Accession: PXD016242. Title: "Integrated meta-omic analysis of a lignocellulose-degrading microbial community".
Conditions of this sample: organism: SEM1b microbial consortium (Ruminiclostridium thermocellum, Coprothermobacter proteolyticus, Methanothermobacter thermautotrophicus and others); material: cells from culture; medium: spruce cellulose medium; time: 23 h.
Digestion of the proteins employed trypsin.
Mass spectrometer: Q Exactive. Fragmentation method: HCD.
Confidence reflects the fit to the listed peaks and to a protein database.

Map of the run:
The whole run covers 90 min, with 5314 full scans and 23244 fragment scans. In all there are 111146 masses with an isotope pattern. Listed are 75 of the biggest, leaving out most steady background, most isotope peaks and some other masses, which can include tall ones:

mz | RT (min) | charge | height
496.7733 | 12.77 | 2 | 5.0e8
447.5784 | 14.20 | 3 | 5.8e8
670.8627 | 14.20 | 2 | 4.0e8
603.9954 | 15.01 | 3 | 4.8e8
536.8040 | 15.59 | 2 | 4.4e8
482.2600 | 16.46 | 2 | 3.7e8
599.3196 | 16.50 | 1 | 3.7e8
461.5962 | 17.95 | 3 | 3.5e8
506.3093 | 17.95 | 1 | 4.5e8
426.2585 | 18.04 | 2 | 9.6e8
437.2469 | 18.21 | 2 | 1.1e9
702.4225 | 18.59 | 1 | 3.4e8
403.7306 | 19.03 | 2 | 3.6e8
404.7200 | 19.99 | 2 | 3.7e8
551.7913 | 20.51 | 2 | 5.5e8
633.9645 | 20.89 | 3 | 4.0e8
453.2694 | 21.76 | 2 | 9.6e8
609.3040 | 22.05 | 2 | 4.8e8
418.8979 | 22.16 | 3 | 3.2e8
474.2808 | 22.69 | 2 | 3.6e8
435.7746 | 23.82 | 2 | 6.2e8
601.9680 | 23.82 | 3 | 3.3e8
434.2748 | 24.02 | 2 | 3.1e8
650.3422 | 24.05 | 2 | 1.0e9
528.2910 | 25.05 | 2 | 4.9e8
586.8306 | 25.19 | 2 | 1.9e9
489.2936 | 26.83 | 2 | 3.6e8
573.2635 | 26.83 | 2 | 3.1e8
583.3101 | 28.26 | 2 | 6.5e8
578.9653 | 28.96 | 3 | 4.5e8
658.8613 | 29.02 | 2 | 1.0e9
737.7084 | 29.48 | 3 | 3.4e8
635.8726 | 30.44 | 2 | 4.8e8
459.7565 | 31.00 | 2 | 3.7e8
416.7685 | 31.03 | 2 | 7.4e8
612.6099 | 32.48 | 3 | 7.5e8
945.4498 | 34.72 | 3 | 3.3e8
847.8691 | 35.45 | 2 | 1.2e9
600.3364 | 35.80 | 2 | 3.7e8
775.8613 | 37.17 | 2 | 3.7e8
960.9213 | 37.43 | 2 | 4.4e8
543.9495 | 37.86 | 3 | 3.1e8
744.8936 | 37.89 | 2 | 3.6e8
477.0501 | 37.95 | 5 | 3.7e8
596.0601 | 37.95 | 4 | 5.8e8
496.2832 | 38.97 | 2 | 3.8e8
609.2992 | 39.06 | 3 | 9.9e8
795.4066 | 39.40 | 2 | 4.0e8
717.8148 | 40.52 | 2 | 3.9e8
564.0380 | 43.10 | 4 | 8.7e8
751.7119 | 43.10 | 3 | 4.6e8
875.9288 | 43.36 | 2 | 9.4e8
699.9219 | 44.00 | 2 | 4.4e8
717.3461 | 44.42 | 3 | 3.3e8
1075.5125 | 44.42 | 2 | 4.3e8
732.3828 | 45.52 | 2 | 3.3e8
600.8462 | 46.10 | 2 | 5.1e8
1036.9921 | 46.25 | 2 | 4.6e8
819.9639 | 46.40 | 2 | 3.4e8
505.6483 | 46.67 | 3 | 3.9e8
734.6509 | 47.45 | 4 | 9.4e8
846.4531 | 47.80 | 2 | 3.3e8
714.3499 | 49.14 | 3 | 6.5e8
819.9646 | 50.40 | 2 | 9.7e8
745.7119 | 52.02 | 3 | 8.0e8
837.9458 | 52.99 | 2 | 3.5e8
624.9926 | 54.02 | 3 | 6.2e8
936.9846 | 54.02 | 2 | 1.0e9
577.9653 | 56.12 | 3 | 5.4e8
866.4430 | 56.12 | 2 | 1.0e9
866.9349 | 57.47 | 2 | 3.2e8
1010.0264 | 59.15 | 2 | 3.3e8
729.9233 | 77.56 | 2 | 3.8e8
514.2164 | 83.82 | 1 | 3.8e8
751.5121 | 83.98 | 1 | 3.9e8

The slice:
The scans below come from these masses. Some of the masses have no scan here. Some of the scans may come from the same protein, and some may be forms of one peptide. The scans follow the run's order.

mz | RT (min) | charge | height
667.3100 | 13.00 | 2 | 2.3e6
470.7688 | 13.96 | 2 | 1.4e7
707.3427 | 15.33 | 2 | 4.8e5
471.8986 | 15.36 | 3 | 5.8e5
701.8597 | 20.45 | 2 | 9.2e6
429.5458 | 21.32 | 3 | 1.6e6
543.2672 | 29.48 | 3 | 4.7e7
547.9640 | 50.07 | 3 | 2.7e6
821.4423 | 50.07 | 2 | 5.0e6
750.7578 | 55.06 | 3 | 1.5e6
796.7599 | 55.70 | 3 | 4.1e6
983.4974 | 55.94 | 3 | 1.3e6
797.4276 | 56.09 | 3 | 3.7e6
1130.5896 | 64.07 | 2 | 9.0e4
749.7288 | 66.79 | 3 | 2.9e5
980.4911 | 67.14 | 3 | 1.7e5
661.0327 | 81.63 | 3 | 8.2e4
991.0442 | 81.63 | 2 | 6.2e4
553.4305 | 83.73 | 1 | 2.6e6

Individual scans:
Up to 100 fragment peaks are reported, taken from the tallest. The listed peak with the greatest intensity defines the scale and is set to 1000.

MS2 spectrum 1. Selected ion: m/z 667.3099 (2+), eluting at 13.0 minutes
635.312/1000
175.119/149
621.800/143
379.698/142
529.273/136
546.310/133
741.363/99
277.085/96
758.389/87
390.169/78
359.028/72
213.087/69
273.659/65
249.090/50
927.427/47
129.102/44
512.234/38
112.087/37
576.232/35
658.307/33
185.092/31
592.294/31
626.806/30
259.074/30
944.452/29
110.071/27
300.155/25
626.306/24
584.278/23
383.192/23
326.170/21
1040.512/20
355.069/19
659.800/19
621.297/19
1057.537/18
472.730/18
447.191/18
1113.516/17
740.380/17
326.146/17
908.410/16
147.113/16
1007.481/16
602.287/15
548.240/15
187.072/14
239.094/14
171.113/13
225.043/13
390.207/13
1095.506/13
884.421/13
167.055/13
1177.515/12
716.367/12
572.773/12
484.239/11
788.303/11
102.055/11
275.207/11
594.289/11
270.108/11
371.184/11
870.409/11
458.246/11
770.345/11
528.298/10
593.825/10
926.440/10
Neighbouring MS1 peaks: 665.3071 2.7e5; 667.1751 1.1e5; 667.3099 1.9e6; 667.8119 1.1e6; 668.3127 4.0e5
Possible peptides: {"M[Oxidation]ELGEPDASGRR": 0.99}
From: Sulfide dehydrogenase subunit alpha (sudA, F4LU48, Tepidanaerobacter acetatoxydans)
Explained peaks: 175.119: y1 | 546.310: y5 | 758.389: y7 | 379.698: y7(2+) | 944.452: y9 | 472.730: y9(2+) | 1057.537: y10 | 529.273: y10(2+) | 277.085: b2 | 390.169: b3 | 447.191: b4 | 576.232: b5 | 458.246: y4-17 | 528.298: y5-18 | 740.380: y7-18 | 741.363: y7-17 | 371.184: y7-17(2+) | 870.409: y8-17 | 926.440: y9-18 | 927.427: y9-17 | 1040.512: y10-17 | 213.087: b2-64 | 259.074: b2-18 | 326.170: b3-64 | 383.192: b4-64 | 512.234: b5-64 | 1095.506: b11-64 | 249.090: a2 | 548.240: a5 | 635.312: precursor-64(2+) | 658.307: precursor-18(2+) | 300.155: internal ELG | 584.278: internal PDASGR | 102.055: Imm-E | 112.087: Imm-R-17

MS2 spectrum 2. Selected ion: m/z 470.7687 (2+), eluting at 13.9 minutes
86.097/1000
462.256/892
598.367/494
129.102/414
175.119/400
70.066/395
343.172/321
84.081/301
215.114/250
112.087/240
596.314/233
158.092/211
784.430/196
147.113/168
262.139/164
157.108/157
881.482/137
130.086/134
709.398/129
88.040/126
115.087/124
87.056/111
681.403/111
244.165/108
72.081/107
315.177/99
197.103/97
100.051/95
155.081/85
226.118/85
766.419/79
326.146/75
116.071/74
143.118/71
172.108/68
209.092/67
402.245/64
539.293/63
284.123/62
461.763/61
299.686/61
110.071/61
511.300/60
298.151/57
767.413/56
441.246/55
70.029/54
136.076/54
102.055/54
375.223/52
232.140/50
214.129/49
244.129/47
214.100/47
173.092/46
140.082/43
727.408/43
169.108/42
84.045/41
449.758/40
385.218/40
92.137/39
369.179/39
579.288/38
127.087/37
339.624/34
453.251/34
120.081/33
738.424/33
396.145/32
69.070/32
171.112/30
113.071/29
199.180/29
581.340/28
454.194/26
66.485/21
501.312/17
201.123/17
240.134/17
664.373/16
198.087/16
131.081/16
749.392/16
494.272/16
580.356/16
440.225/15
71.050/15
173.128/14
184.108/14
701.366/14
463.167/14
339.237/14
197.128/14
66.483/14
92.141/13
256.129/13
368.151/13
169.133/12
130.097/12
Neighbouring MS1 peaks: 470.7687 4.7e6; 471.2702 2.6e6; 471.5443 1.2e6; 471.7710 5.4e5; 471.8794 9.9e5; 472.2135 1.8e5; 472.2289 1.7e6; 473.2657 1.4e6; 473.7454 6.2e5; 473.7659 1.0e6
Possible peptides: no peptide assigned

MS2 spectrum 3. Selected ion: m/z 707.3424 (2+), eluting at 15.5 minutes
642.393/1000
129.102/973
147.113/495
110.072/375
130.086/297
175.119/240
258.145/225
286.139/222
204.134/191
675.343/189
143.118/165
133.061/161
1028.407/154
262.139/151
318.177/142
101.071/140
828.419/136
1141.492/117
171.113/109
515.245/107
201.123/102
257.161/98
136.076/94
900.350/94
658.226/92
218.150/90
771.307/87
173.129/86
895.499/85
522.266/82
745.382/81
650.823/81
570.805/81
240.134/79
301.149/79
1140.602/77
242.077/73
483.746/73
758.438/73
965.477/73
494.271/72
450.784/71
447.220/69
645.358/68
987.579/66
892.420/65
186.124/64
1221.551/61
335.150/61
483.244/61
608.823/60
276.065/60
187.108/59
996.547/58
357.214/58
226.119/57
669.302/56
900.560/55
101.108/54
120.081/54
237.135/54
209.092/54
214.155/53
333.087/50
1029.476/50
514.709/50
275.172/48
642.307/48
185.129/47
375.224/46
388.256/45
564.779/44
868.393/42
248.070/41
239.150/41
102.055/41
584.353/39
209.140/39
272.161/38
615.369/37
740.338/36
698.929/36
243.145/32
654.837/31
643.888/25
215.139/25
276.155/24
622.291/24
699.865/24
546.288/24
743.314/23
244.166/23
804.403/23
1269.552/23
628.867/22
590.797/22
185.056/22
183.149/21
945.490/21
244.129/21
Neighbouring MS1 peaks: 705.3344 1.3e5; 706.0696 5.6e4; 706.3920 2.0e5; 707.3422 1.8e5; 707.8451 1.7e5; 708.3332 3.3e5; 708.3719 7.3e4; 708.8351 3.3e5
Possible peptides: {"GLDVHM[Oxidation]AQVENGK": 0.99}
From: Coenzyme F420 hydrogenase subunit alpha (frhA, P19496, Methanothermobacter thermautotrophicus)
Explained peaks: 147.113: y1 | 204.134: y2 | 318.177: y3 | 447.220: y4 | 546.288: y5 | 745.382: y7 | 892.420: y8 | 1029.476: y9 | 515.245: y9(2+) | 564.779: y10(2+) | 622.291: y11(2+) | 171.113: b2 | 286.139: b3 | 522.266: b5 | 669.302: b6 | 740.338: b7 | 868.393: b8 | 129.102: y1-18 | 130.086: y1-17 | 186.124: y2-18 | 187.108: y2-17 | 301.149: y3-17 | 828.419: y8-64 | 965.477: y9-64 | 483.244: y9-64(2+) | 804.403: b8-64 | 143.118: a2 | 258.145: a3 | 494.271: a5 | 675.343: precursor-64(2+) | 101.071: Imm-Q | 101.108: Imm-K | 102.055: Imm-E | 110.072: Imm-H | 483.746: y9-64(2+) iso1

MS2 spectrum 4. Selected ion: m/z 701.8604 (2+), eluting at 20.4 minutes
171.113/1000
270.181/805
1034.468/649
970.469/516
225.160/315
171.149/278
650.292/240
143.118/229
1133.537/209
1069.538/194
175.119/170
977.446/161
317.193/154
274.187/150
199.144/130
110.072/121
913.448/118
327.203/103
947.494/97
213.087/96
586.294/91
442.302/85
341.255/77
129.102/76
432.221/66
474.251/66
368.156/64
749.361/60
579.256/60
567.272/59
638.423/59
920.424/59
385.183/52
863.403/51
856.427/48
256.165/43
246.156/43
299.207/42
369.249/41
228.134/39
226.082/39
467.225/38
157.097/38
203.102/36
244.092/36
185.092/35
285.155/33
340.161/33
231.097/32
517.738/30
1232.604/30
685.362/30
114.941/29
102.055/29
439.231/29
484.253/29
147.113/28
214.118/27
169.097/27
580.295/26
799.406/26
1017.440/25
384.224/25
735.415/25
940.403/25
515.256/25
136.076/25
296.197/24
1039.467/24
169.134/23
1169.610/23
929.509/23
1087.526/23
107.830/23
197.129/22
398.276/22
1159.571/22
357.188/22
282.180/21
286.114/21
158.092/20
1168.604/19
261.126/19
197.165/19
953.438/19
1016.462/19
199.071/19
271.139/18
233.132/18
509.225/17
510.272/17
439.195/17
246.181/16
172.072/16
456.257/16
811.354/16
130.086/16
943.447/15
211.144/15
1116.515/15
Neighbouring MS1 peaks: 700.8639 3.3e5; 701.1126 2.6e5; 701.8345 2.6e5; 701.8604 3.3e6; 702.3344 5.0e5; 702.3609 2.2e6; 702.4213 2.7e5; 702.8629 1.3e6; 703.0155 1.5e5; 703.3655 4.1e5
Possible peptides: {"VAVVGGGNVAMDSAR": 0.99}
From: Sulfide dehydrogenase subunit alpha (sudA, F4LU48, Tepidanaerobacter acetatoxydans)
Explained peaks: 175.119: y1 | 246.156: y2 | 579.256: y5 | 650.292: y6 | 749.361: y7 | 863.403: y8 | 920.424: y9 | 977.446: y10 | 1034.468: y11 | 517.738: y11(2+) | 1133.537: y12 | 567.272: y12(2+) | 1232.604: y13 | 171.113: b2 | 270.181: b3 | 369.249: b4 | 158.092: y1-17 | 1016.462: y11-18 | 1017.440: y11-17 | 509.225: y11-17(2+) | 1116.515: y12-17 | 735.415: b9-18 | 143.118: a2 | 341.255: a4 | 129.102: internal VG-28 | 157.097: internal VG | 171.149: internal VV-28 | 172.072: internal GN | 199.144: internal VV | 214.118: internal NV | 256.165: internal VVG | 271.139: internal GNV | 285.155: internal NVA | 286.114: internal GGGN | 327.203: internal AVVG

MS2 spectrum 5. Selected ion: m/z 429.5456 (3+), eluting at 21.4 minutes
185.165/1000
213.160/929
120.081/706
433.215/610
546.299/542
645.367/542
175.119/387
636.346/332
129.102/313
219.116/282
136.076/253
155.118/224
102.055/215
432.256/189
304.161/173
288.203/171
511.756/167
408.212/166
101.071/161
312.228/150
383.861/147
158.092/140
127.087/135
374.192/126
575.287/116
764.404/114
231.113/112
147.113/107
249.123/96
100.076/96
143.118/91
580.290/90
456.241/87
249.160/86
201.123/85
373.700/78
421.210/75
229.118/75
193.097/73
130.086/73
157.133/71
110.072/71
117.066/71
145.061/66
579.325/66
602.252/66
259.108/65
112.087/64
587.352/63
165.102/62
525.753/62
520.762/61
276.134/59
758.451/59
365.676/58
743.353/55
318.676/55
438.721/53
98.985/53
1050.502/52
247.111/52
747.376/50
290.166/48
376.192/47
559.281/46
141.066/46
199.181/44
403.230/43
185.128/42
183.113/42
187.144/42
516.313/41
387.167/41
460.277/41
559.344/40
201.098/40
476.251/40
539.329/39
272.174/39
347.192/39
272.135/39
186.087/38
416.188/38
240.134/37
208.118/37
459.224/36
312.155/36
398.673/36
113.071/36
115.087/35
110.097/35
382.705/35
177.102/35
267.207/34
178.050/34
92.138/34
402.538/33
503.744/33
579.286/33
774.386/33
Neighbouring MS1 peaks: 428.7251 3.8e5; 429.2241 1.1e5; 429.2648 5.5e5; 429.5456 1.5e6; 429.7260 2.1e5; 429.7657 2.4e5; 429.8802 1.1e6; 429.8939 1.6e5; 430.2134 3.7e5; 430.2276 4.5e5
Possible peptides: {"M[Oxidation]VEFQGFKER": 0.99}
From: Coenzyme F420 hydrogenase subunit alpha (frhA, P19496, Methanothermobacter thermautotrophicus)
Explained peaks: 175.119: y1 | 304.161: y2 | 432.256: y3 | 579.325: y4 | 290.166: y4(2+) | 636.346: y5 | 318.676: y5(2+) | 764.404: y6 | 382.705: y6(2+) | 456.241: y7(2+) | 520.762: y8(2+) | 247.111: b2 | 158.092: y1-17 | 208.118: y3-17(2+) | 747.376: y6-17 | 373.700: y6-18(2+) | 374.192: y6-17(2+) | 511.756: y8-18(2+) | 183.113: b2-64 | 312.155: b3-64 | 459.224: b4-64 | 219.116: a2 | 408.212: precursor-64(3+) | 101.071: Imm-Q | 102.055: Imm-E | 112.087: Imm-R-17 | 120.081: Imm-F

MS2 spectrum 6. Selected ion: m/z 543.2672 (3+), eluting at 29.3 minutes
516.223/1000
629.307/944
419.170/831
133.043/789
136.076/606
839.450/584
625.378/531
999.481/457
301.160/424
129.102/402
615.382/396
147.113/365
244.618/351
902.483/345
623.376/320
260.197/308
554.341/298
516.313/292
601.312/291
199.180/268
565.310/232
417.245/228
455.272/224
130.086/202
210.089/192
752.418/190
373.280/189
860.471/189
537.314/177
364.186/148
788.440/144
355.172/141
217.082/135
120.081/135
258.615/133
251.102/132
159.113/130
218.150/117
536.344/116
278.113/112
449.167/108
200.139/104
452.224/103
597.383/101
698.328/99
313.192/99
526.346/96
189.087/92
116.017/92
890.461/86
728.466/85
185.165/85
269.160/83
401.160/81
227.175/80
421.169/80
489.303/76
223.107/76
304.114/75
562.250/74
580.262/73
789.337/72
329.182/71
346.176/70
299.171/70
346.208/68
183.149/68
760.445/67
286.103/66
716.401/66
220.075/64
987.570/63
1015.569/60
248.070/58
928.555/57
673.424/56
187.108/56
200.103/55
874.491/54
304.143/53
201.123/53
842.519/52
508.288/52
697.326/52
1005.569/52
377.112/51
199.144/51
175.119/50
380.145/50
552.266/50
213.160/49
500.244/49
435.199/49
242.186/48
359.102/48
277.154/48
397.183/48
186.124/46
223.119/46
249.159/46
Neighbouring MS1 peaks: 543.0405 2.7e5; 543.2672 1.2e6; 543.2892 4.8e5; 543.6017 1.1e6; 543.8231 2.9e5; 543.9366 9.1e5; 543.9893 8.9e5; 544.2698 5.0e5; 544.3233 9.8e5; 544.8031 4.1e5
Possible peptides: none found

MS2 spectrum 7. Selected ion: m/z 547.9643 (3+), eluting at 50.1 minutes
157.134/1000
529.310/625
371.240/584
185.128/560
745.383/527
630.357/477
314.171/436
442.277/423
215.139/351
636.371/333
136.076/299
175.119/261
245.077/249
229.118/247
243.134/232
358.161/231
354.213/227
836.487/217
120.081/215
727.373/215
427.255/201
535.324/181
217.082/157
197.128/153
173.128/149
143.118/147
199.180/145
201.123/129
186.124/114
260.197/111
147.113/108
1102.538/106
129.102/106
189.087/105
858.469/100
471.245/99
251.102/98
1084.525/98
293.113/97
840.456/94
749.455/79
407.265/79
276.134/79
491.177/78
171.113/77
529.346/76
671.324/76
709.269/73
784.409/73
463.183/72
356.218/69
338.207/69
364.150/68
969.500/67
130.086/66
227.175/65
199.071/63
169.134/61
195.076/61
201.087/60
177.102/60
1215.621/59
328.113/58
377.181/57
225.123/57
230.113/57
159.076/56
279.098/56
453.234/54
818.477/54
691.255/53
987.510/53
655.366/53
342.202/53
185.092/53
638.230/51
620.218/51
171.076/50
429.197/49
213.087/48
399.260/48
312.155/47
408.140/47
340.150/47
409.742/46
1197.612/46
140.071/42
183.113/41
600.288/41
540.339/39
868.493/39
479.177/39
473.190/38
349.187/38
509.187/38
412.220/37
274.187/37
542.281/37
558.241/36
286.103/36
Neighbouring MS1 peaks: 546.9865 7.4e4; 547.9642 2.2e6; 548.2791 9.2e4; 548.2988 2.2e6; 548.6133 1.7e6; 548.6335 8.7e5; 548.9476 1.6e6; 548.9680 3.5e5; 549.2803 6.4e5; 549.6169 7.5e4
Possible peptides: {"AIEILDELDTSAPVR": 0.99}
From: Coenzyme F420 hydrogenase subunit alpha (frhA, P19496, Methanothermobacter thermautotrophicus)
Explained peaks: 175.119: y1 | 274.187: y2 | 371.240: y3 | 186.124: y3(2+) | 442.277: y4 | 529.310: y5 | 630.357: y6 | 745.383: y7 | 858.469: y8 | 987.510: y9 | 1102.538: y10 | 1215.621: y11 | 185.128: b2 | 314.171: b3 | 427.255: b4 | 540.339: b5 | 655.366: b6 | 784.409: b7 | 354.213: y3-17 | 727.373: y7-18 | 840.456: y8-18 | 969.500: y9-18 | 1084.525: y10-18 | 1197.612: y11-18 | 157.134: a2 | 399.260: a4 | 542.281: precursor-17(3+) | 159.076: internal SA | 169.134: internal PV-28 | 171.076: internal TS-18 | 189.087: internal TS | 197.128: internal PV | 199.071: internal DT-18 | 199.180: internal IL-28 | 201.123: internal LD-28 | 215.139: internal IE-28 | 217.082: internal DT | 225.123: internal IE-18 | 227.175: internal IL | 229.118: internal LD | 243.134: internal IE | 245.077: internal DE | 338.207: internal IEI-18 | 340.150: internal LDE-18 | 342.202: internal ILD | 356.218: internal IEI | 358.161: internal LDE | 471.245: internal EILD | 473.190: internal DELD
Apparently also in the isolation window: ETDYEAVSLTGAFLK, charge 3, m/z 548.61; its peaks: 147.113: y1 | 260.197: y2 | 407.265: y3 | 509.187: b4 | 535.324: y5 | 636.371: y6 | 638.230: b5 | 709.269: b6 | 749.455: y7 | 836.487: y8

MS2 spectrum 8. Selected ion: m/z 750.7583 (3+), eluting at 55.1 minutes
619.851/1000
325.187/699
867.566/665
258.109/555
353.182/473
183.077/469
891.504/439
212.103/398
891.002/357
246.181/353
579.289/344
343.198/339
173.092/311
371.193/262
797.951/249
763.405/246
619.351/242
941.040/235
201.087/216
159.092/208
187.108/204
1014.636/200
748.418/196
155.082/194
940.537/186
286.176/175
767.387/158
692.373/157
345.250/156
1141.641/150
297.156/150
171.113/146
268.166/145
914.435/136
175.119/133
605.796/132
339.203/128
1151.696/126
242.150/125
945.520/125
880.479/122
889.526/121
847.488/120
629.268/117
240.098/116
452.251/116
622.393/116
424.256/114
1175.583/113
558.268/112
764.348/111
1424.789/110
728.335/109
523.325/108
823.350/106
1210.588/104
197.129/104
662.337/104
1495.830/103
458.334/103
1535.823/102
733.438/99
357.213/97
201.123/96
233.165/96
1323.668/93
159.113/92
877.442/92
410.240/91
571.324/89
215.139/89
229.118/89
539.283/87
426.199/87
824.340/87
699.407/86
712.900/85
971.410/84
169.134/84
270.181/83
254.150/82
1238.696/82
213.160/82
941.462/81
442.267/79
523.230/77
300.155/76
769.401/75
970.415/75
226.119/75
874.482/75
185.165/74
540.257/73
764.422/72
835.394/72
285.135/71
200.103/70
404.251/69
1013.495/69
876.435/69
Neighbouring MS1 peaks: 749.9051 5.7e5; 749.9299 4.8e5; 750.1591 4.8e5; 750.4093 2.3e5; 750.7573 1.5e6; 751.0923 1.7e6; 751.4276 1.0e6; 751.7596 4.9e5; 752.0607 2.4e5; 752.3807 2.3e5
Possible peptides: {"EAGLVSVVAGSEHFPGAALLVVK": 0.99}
From: Bifunctional NAD(P)H-hydrate repair enzyme (nnrE, B5Y8E3, Coprothermobacter proteolyticus)
Explained peaks: 246.181: y2 | 345.250: y3 | 458.334: y4 | 867.566: y9 | 1014.636: y10 | 1151.696: y11 | 1424.789: y14 | 712.900: y14(2+) | 1495.830: y15 | 748.418: y15(2+) | 797.951: y16(2+) | 847.488: y17(2+) | 891.002: y18(2+) | 940.537: y19(2+) | 201.087: b2 | 258.109: b3 | 371.193: b4 | 183.077: b2-18 | 240.098: b3-18 | 353.182: b4-18 | 452.251: b5-18 | 539.283: b6-18 | 173.092: a2 | 343.198: a4 | 200.103: internal GAA | 226.119: internal PGA | 242.150: internal AGL | 268.166: internal VSV-18 | 270.181: internal GLV | 286.176: internal VSV | 297.156: internal PGAA | 357.213: internal GLVS | 410.240: internal PGAAL | 523.325: internal PGAALL | 891.504: y18(2+) iso1 | 941.040: y19(2+) iso1

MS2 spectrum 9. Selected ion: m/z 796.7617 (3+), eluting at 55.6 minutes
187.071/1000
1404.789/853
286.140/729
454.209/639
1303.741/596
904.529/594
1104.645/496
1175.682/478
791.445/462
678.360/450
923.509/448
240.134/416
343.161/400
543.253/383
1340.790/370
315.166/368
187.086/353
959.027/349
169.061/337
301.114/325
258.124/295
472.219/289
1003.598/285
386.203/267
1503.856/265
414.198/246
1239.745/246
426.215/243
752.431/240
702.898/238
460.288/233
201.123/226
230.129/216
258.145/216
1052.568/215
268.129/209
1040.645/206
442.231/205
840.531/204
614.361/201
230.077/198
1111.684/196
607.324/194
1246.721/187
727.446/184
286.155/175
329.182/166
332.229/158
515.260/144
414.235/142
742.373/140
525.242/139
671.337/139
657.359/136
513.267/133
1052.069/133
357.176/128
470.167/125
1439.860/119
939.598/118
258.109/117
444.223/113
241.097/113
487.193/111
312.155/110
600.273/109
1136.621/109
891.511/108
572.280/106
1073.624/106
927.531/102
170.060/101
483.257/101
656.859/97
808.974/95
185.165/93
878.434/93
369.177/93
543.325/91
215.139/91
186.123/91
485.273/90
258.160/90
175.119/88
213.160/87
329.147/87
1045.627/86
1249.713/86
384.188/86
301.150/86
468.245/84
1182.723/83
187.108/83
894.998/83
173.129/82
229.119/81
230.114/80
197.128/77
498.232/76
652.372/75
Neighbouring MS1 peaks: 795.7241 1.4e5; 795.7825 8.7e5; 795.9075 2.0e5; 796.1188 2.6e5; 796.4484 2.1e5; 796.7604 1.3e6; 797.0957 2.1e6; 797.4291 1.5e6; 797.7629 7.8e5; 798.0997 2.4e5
Possible peptides: {"EGVWAGGDIVTGSATVILAMGAGKK": 0.98}
From: Sulfide dehydrogenase subunit alpha (sudA, F4LU48, Tepidanaerobacter acetatoxydans)
Explained peaks: 332.229: y3 | 460.288: y5 | 1246.721: y13 | 1303.741: y14 | 652.372: y14(2+) | 1404.789: y15 | 702.898: y15(2+) | 1503.856: y16 | 752.431: y16(2+) | 808.974: y17(2+) | 894.998: y19(2+) | 923.509: y20(2+) | 959.027: y21(2+) | 1052.069: y22(2+) | 187.071: b2 | 286.140: b3 | 472.219: b4 | 543.253: b5 | 600.273: b6 | 169.061: b2-18 | 268.129: b3-18 | 454.209: b4-18 | 525.242: b5-18 | 258.145: a3 | 444.223: a4 | 515.260: a5 | 572.280: a6 | 230.077: internal GGD | 301.114: internal AGGD | 343.161: internal GGDI | 1052.568: y22(2+) iso1

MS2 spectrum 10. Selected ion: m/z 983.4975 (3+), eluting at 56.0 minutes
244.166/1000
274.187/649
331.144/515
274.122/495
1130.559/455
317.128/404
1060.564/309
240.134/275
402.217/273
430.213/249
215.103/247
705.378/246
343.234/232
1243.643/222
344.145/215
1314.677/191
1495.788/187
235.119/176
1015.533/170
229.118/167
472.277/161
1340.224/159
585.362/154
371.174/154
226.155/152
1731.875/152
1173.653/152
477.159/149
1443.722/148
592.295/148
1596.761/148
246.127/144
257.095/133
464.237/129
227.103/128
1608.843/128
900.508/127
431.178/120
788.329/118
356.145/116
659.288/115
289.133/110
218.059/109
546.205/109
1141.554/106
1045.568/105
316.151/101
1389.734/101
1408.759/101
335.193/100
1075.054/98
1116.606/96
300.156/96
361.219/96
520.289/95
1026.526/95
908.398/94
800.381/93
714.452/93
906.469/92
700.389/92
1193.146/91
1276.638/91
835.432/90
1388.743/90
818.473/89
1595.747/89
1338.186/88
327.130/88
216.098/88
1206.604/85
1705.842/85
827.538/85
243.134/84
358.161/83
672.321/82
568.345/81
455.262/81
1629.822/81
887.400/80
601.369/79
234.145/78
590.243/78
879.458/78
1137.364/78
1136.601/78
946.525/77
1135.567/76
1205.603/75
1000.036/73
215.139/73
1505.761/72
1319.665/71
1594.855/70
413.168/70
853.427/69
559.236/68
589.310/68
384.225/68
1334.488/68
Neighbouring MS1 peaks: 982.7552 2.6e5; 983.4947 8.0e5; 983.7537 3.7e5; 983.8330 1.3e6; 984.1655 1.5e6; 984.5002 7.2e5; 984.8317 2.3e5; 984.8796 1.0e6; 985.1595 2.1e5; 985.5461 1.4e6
Possible peptides: {"IC[Carbamidomethyl]GVC[Carbamidomethyl]PIPHTLASVEAIDDSLDIEVPK": 0.99}
From: Coenzyme F420 hydrogenase subunit alpha (frhA, P19496, Methanothermobacter thermautotrophicus)
Explained peaks: 244.166: y2 | 343.234: y3 | 472.277: y4 | 585.362: y5 | 700.389: y6 | 900.508: y8 | 1015.533: y9 | 1130.559: y10 | 1243.643: y11 | 1314.677: y12 | 1443.722: y13 | 1629.822: y15 | 1026.526: y19(2+) | 1075.054: y20(2+) | 1338.186: y25(2+) | 274.122: b2 | 331.144: b3 | 430.213: b4 | 590.243: b5 | 800.381: b7 | 1319.665: b12 | 1505.761: b14 | 1705.842: b16 | 853.427: b16(2+) | 226.155: y2-18 | 246.127: a2 | 402.217: a4 | 300.156: internal VEA | 316.151: internal SVE | 317.128: internal C[Carbamidomethyl]GV | 344.145: internal IDD | 358.161: internal DIE | 371.174: internal C[Carbamidomethyl]PI | 431.178: internal IDDS | 477.159: internal C[Carbamidomethyl]GVC[Carbamidomethyl] | 520.289: internal PHTLA

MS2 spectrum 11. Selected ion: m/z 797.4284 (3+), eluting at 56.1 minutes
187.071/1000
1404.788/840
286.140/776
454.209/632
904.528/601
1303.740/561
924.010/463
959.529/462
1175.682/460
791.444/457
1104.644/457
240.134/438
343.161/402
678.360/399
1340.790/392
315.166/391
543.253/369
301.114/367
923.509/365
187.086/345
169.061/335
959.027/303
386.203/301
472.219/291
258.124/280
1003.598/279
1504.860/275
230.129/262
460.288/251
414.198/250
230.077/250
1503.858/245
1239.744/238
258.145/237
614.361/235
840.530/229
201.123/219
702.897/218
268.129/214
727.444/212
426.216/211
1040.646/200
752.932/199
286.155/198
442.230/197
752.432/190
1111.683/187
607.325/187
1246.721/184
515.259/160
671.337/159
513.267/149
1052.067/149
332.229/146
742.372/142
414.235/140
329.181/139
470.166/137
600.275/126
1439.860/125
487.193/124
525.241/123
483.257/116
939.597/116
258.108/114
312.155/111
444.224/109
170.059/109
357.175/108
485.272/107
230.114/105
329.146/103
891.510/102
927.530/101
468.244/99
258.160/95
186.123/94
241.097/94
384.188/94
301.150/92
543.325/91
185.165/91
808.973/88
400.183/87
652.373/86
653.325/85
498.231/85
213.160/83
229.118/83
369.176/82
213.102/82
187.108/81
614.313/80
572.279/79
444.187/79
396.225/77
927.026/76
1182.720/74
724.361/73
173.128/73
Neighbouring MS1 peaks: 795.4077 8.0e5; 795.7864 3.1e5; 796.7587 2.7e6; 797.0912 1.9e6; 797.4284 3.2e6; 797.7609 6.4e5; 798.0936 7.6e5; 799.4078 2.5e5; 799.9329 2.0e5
Possible peptides: {"EGVWAGGDIVTGSATVILAMGAGKK with an M+2 precursor": 0.98}
From: Sulfide dehydrogenase subunit alpha (sudA, F4LU48, Tepidanaerobacter acetatoxydans)
Explained peaks: 332.229: y3 | 460.288: y5 | 1246.721: y13 | 1303.740: y14 | 652.373: y14(2+) | 1404.788: y15 | 702.897: y15(2+) | 1503.858: y16 | 752.432: y16(2+) | 808.973: y17(2+) | 923.509: y20(2+) | 959.027: y21(2+) | 1052.067: y22(2+) | 187.071: b2 | 286.140: b3 | 472.219: b4 | 543.253: b5 | 600.275: b6 | 169.061: b2-18 | 268.129: b3-18 | 454.209: b4-18 | 525.241: b5-18 | 258.145: a3 | 444.224: a4 | 515.259: a5 | 572.279: a6 | 230.077: internal GGD | 301.114: internal AGGD | 343.161: internal GGDI | 752.932: y16(2+) iso1 | 924.010: y20(2+) iso1 | 959.529: y21(2+) iso1 | 1504.860: y16 iso1

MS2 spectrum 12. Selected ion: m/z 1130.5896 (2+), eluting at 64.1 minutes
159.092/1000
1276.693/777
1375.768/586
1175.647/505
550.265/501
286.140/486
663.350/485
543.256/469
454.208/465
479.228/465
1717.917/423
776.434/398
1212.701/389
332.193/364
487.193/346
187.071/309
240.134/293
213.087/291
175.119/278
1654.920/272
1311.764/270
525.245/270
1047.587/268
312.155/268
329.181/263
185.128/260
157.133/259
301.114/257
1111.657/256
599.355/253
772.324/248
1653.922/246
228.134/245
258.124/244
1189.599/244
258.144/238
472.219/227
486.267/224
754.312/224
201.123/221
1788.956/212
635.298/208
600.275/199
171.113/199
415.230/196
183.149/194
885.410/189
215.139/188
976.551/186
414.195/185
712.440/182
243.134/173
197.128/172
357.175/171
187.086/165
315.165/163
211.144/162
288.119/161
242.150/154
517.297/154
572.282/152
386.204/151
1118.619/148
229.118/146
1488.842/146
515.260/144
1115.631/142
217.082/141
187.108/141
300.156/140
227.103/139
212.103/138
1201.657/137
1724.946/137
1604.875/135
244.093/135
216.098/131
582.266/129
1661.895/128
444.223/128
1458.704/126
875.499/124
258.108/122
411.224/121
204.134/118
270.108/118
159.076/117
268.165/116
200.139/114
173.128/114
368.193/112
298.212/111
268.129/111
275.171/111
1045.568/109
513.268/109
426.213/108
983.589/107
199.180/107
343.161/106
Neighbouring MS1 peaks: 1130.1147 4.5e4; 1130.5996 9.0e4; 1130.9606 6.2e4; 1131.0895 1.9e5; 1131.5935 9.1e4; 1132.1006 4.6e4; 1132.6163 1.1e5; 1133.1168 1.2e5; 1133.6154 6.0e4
Relative to scan 9, this peptide measures about 128.10 Da lighter. Recurring here: scan 9's b2, b3, b4, b5 and b6. Shifted by that mass: that scan's y3 to 204.134 (y2 here), y5 to 332.193 (y4 here), y13 to 1118.619 (y12 here), y14 to 1175.647 (y13 here), y15 to 1276.693 (y14 here).
Possible peptides: {"EGVWAGGDIVTGSATVILAMGAGK": 0.98}
From: Sulfide dehydrogenase subunit alpha (sudA, F4LU48, Tepidanaerobacter acetatoxydans)
Explained peaks: 204.134: y2 | 275.171: y3 | 332.193: y4 | 1118.619: y12 | 1175.647: y13 | 1276.693: y14 | 1375.768: y15 | 1488.842: y16 | 1717.917: y19 | 1788.956: y20 | 187.071: b2 | 286.140: b3 | 472.219: b4 | 543.256: b5 | 600.275: b6 | 772.324: b8 | 885.410: b9 | 187.108: y2-17 | 315.165: y4-17 | 268.129: b3-18 | 454.208: b4-18 | 525.245: b5-18 | 582.266: b6-18 | 754.312: b8-18 | 159.076: a2 | 258.144: a3 | 444.223: a4 | 515.260: a5 | 572.282: a6 | 216.098: internal GSA | 298.212: internal ILA | 301.114: internal AGGD | 343.161: internal GGDI | 159.092: Imm-W

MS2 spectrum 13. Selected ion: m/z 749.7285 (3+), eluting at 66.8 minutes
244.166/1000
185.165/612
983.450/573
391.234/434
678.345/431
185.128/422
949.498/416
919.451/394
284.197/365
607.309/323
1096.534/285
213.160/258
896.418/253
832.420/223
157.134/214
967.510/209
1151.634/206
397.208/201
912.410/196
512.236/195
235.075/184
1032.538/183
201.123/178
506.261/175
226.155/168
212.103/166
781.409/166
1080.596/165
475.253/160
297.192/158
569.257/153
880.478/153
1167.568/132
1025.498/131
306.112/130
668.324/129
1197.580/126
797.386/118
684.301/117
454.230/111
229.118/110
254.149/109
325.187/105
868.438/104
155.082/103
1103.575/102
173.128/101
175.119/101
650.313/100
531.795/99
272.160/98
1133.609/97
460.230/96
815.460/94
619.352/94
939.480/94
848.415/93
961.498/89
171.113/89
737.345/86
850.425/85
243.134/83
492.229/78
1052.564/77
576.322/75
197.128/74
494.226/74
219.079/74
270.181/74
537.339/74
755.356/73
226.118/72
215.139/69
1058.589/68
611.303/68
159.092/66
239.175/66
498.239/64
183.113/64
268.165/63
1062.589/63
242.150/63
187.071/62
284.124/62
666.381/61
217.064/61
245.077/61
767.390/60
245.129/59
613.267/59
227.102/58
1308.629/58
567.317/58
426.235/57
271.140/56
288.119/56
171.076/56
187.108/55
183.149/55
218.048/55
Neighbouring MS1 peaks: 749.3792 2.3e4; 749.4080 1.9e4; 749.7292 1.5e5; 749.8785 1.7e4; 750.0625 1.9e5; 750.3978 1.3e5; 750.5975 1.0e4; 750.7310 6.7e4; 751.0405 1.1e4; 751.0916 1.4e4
Possible peptides: {"VIGPGLEDVSLALSM[Oxidation]AATDFPK": 0.99}
From: Bifunctional NAD(P)H-hydrate repair enzyme (nnrE, B5Y8E3, Coprothermobacter proteolyticus)
Explained peaks: 244.166: y2 | 391.234: y3 | 506.261: y4 | 607.309: y5 | 678.345: y6 | 896.418: y8 | 983.450: y9 | 492.229: y9(2+) | 1096.534: y10 | 1167.568: y11 | 213.160: b2 | 270.181: b3 | 537.339: b6 | 666.381: b7 | 781.409: b8 | 880.478: b9 | 967.510: b10 | 1080.596: b11 | 1151.634: b12 | 226.155: y2-18 | 832.420: y8-64 | 919.451: y9-64 | 460.230: y9-64(2+) | 1032.538: y10-64 | 1103.575: y11-64 | 949.498: b10-18 | 1062.589: b11-18 | 185.165: a2 | 155.082: internal GP | 157.134: internal LA-28 | 171.113: internal IG | 173.128: internal SL-28 | 183.113: internal SL-18 | 185.128: internal LA | 187.108: internal VS | 201.123: internal SL | 212.103: internal GPG | 215.139: internal LE-28 | 217.064: internal SM[Oxidation]-18 | 219.079: internal M[Oxidation]A | 235.075: internal SM[Oxidation] | 243.134: internal LE | 245.077: internal ED | 245.129: internal FP | 254.149: internal SLA-18 | 268.165: internal IGP | 272.160: internal SLA | 288.119: internal ATD | 306.112: internal SM[Oxidation]A | 325.187: internal IGPG | 397.208: internal PGLE | 512.236: internal PGLED | 611.303: internal PGLEDV

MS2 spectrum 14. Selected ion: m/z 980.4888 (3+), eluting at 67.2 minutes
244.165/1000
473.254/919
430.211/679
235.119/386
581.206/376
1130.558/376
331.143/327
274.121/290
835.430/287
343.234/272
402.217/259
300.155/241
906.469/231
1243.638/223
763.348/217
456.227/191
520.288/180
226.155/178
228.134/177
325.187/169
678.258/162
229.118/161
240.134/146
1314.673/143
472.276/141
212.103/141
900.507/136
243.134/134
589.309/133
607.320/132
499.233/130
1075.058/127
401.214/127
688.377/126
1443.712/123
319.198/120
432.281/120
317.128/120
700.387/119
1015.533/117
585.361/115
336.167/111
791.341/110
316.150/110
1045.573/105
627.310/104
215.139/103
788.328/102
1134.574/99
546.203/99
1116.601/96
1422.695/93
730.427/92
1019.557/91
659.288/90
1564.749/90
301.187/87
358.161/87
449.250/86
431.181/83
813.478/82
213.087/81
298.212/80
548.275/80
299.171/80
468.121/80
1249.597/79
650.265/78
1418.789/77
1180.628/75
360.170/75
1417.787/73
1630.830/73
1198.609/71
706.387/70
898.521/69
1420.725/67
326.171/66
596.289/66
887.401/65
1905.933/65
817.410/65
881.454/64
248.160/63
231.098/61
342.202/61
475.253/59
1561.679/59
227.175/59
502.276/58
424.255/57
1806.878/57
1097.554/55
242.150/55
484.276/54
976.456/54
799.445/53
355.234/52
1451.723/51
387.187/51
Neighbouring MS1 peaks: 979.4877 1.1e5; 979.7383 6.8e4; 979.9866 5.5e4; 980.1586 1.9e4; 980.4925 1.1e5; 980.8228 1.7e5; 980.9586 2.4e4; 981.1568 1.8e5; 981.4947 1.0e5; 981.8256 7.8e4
Against scan 10, this peptide measures about 9.03 Da lighter. Recurring here: scan 10's y6, y8, y9, y10, y11, y12, y13 and y20(2+). Shifted by that mass: scan 10's b5 to 581.206, b7 to 791.341.
Possible peptides: {"IC[Carbamidomethyl]GVC[Trioxidation]PIPHTLASVEAIDDSLDIEVPK": 0.90}
From: Coenzyme F420 hydrogenase subunit alpha (frhA, P19496, Methanothermobacter thermautotrophicus)
Explained peaks: 244.165: y2 | 343.234: y3 | 472.276: y4 | 585.361: y5 | 700.387: y6 | 813.478: y7 | 900.507: y8 | 1015.533: y9 | 1130.558: y10 | 1243.638: y11 | 1314.673: y12 | 1443.712: y13 | 1075.058: y20(2+) | 274.121: b2 | 331.143: b3 | 430.211: b4 | 581.206: b5 | 678.258: b6 | 791.341: b7 | 226.155: y2-18 | 402.217: a4 | 650.265: a6 | 763.348: a7 | 300.155: internal VEA | 316.150: internal SVE | 317.128: internal C[Carbamidomethyl]GV | 326.171: internal EVP | 336.167: internal PHT | 342.202: internal LDI | 358.161: internal DIE | 387.187: internal ASVE | 449.250: internal IPHT | 468.121: internal C[Carbamidomethyl]GVC[Trioxidation] | 520.288: internal PHTLA | 607.320: internal PHTLAS

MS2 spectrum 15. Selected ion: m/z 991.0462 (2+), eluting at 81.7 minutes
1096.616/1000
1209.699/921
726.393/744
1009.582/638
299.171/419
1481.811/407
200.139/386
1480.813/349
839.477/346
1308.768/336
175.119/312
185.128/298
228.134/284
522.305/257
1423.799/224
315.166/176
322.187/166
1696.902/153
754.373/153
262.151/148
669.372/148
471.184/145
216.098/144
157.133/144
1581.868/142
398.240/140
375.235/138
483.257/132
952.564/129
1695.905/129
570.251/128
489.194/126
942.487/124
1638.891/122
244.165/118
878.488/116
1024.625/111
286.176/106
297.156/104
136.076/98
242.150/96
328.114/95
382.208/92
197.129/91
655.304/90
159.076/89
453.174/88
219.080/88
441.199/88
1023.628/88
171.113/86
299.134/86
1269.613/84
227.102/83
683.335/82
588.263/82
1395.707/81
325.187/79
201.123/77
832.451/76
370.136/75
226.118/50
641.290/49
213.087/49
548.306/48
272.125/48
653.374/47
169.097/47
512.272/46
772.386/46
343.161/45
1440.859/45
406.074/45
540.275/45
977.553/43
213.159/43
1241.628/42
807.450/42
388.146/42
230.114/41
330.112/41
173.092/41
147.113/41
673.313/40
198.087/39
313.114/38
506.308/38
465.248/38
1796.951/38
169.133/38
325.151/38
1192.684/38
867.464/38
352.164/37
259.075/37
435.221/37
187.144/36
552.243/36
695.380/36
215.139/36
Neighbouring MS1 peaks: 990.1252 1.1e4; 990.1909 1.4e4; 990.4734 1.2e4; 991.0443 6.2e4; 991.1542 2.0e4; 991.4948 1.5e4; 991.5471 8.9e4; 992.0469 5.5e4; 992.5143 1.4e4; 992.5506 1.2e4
Possible peptides: {"LATGGTGDVLSGLIGFFLSR": 0.99}
From: Bifunctional NAD(P)H-hydrate repair enzyme (nnrE, B5Y8E3, Coprothermobacter proteolyticus)
Explained peaks: 175.119: y1 | 262.151: y2 | 375.235: y3 | 522.305: y4 | 669.372: y5 | 726.393: y6 | 839.477: y7 | 952.564: y8 | 1009.582: y9 | 1096.616: y10 | 1209.699: y11 | 1308.768: y12 | 1423.799: y13 | 1480.813: y14 | 1581.868: y15 | 1638.891: y16 | 1695.905: y17 | 1796.951: y18 | 185.128: b2 | 286.176: b3 | 673.313: b8 | 772.386: b9 | 325.187: b4-18 | 382.208: b5-18 | 483.257: b6-18 | 540.275: b7-18 | 655.304: b8-18 | 754.373: b9-18 | 867.464: b10-18 | 157.133: a2 | 159.076: internal TG | 171.113: internal GL | 173.092: internal AT | 198.087: internal TGG-18 | 201.123: internal LS | 213.159: internal VL | 216.098: internal TGG | 230.114: internal ATG | 272.125: internal GDV | 352.164: internal GFF | 465.248: internal IGFF | 1481.811: y14 iso1 | 1696.902: y17 iso1

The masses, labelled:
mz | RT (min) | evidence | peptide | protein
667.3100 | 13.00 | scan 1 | M[Oxidation]ELGEPDASGRR | sudA
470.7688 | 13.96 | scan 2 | unlabelled | -
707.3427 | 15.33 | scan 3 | GLDVHM[Oxidation]AQVENGK | frhA
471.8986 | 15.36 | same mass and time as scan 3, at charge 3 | GLDVHM[Oxidation]AQVENGK | frhA
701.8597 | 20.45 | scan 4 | VAVVGGGNVAMDSAR | sudA
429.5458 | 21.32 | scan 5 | M[Oxidation]VEFQGFKER | frhA
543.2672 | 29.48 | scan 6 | unlabelled | -
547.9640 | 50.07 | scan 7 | AIEILDELDTSAPVR | frhA
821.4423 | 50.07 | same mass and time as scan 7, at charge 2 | AIEILDELDTSAPVR | frhA
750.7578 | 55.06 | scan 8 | EAGLVSVVAGSEHFPGAALLVVK | nnrE
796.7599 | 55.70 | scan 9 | EGVWAGGDIVTGSATVILAMGAGKK | sudA
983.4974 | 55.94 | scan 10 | IC[Carbamidomethyl]GVC[Carbamidomethyl]PIPHTLASVEAIDDSLDIEVPK | frhA
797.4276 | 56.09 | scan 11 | EGVWAGGDIVTGSATVILAMGAGKK with an M+2 precursor | sudA
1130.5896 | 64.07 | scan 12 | EGVWAGGDIVTGSATVILAMGAGK | sudA
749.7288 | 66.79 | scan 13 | VIGPGLEDVSLALSM[Oxidation]AATDFPK | nnrE
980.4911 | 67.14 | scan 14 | IC[Carbamidomethyl]GVC[Trioxidation]PIPHTLASVEAIDDSLDIEVPK | frhA
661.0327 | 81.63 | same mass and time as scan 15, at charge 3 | LATGGTGDVLSGLIGFFLSR | nnrE
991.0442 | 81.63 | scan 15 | LATGGTGDVLSGLIGFFLSR | nnrE
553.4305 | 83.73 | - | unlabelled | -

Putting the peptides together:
- Scans 1, 4, 9, 11 and 12: 4 peptides of Sulfide dehydrogenase subunit alpha (sudA, F4LU48, Tepidanaerobacter acetatoxydans). These scans cover residues 285-299, 362-373 and 428-452 of its 464 residues.
- Scans 3, 5, 7, 10 and 14: 4 peptides of Coenzyme F420 hydrogenase subunit alpha (frhA, P19496, Methanothermobacter thermautotrophicus). These scans cover residues 62-88, 265-274, 294-308 and 329-341 of its 405 residues.
- Scans 8, 13 and 15: 3 peptides of Bifunctional NAD(P)H-hydrate repair enzyme (nnrE, B5Y8E3, Coprothermobacter proteolyticus). These scans cover residues 222-244, 283-304 and 386-405 of its 450 residues.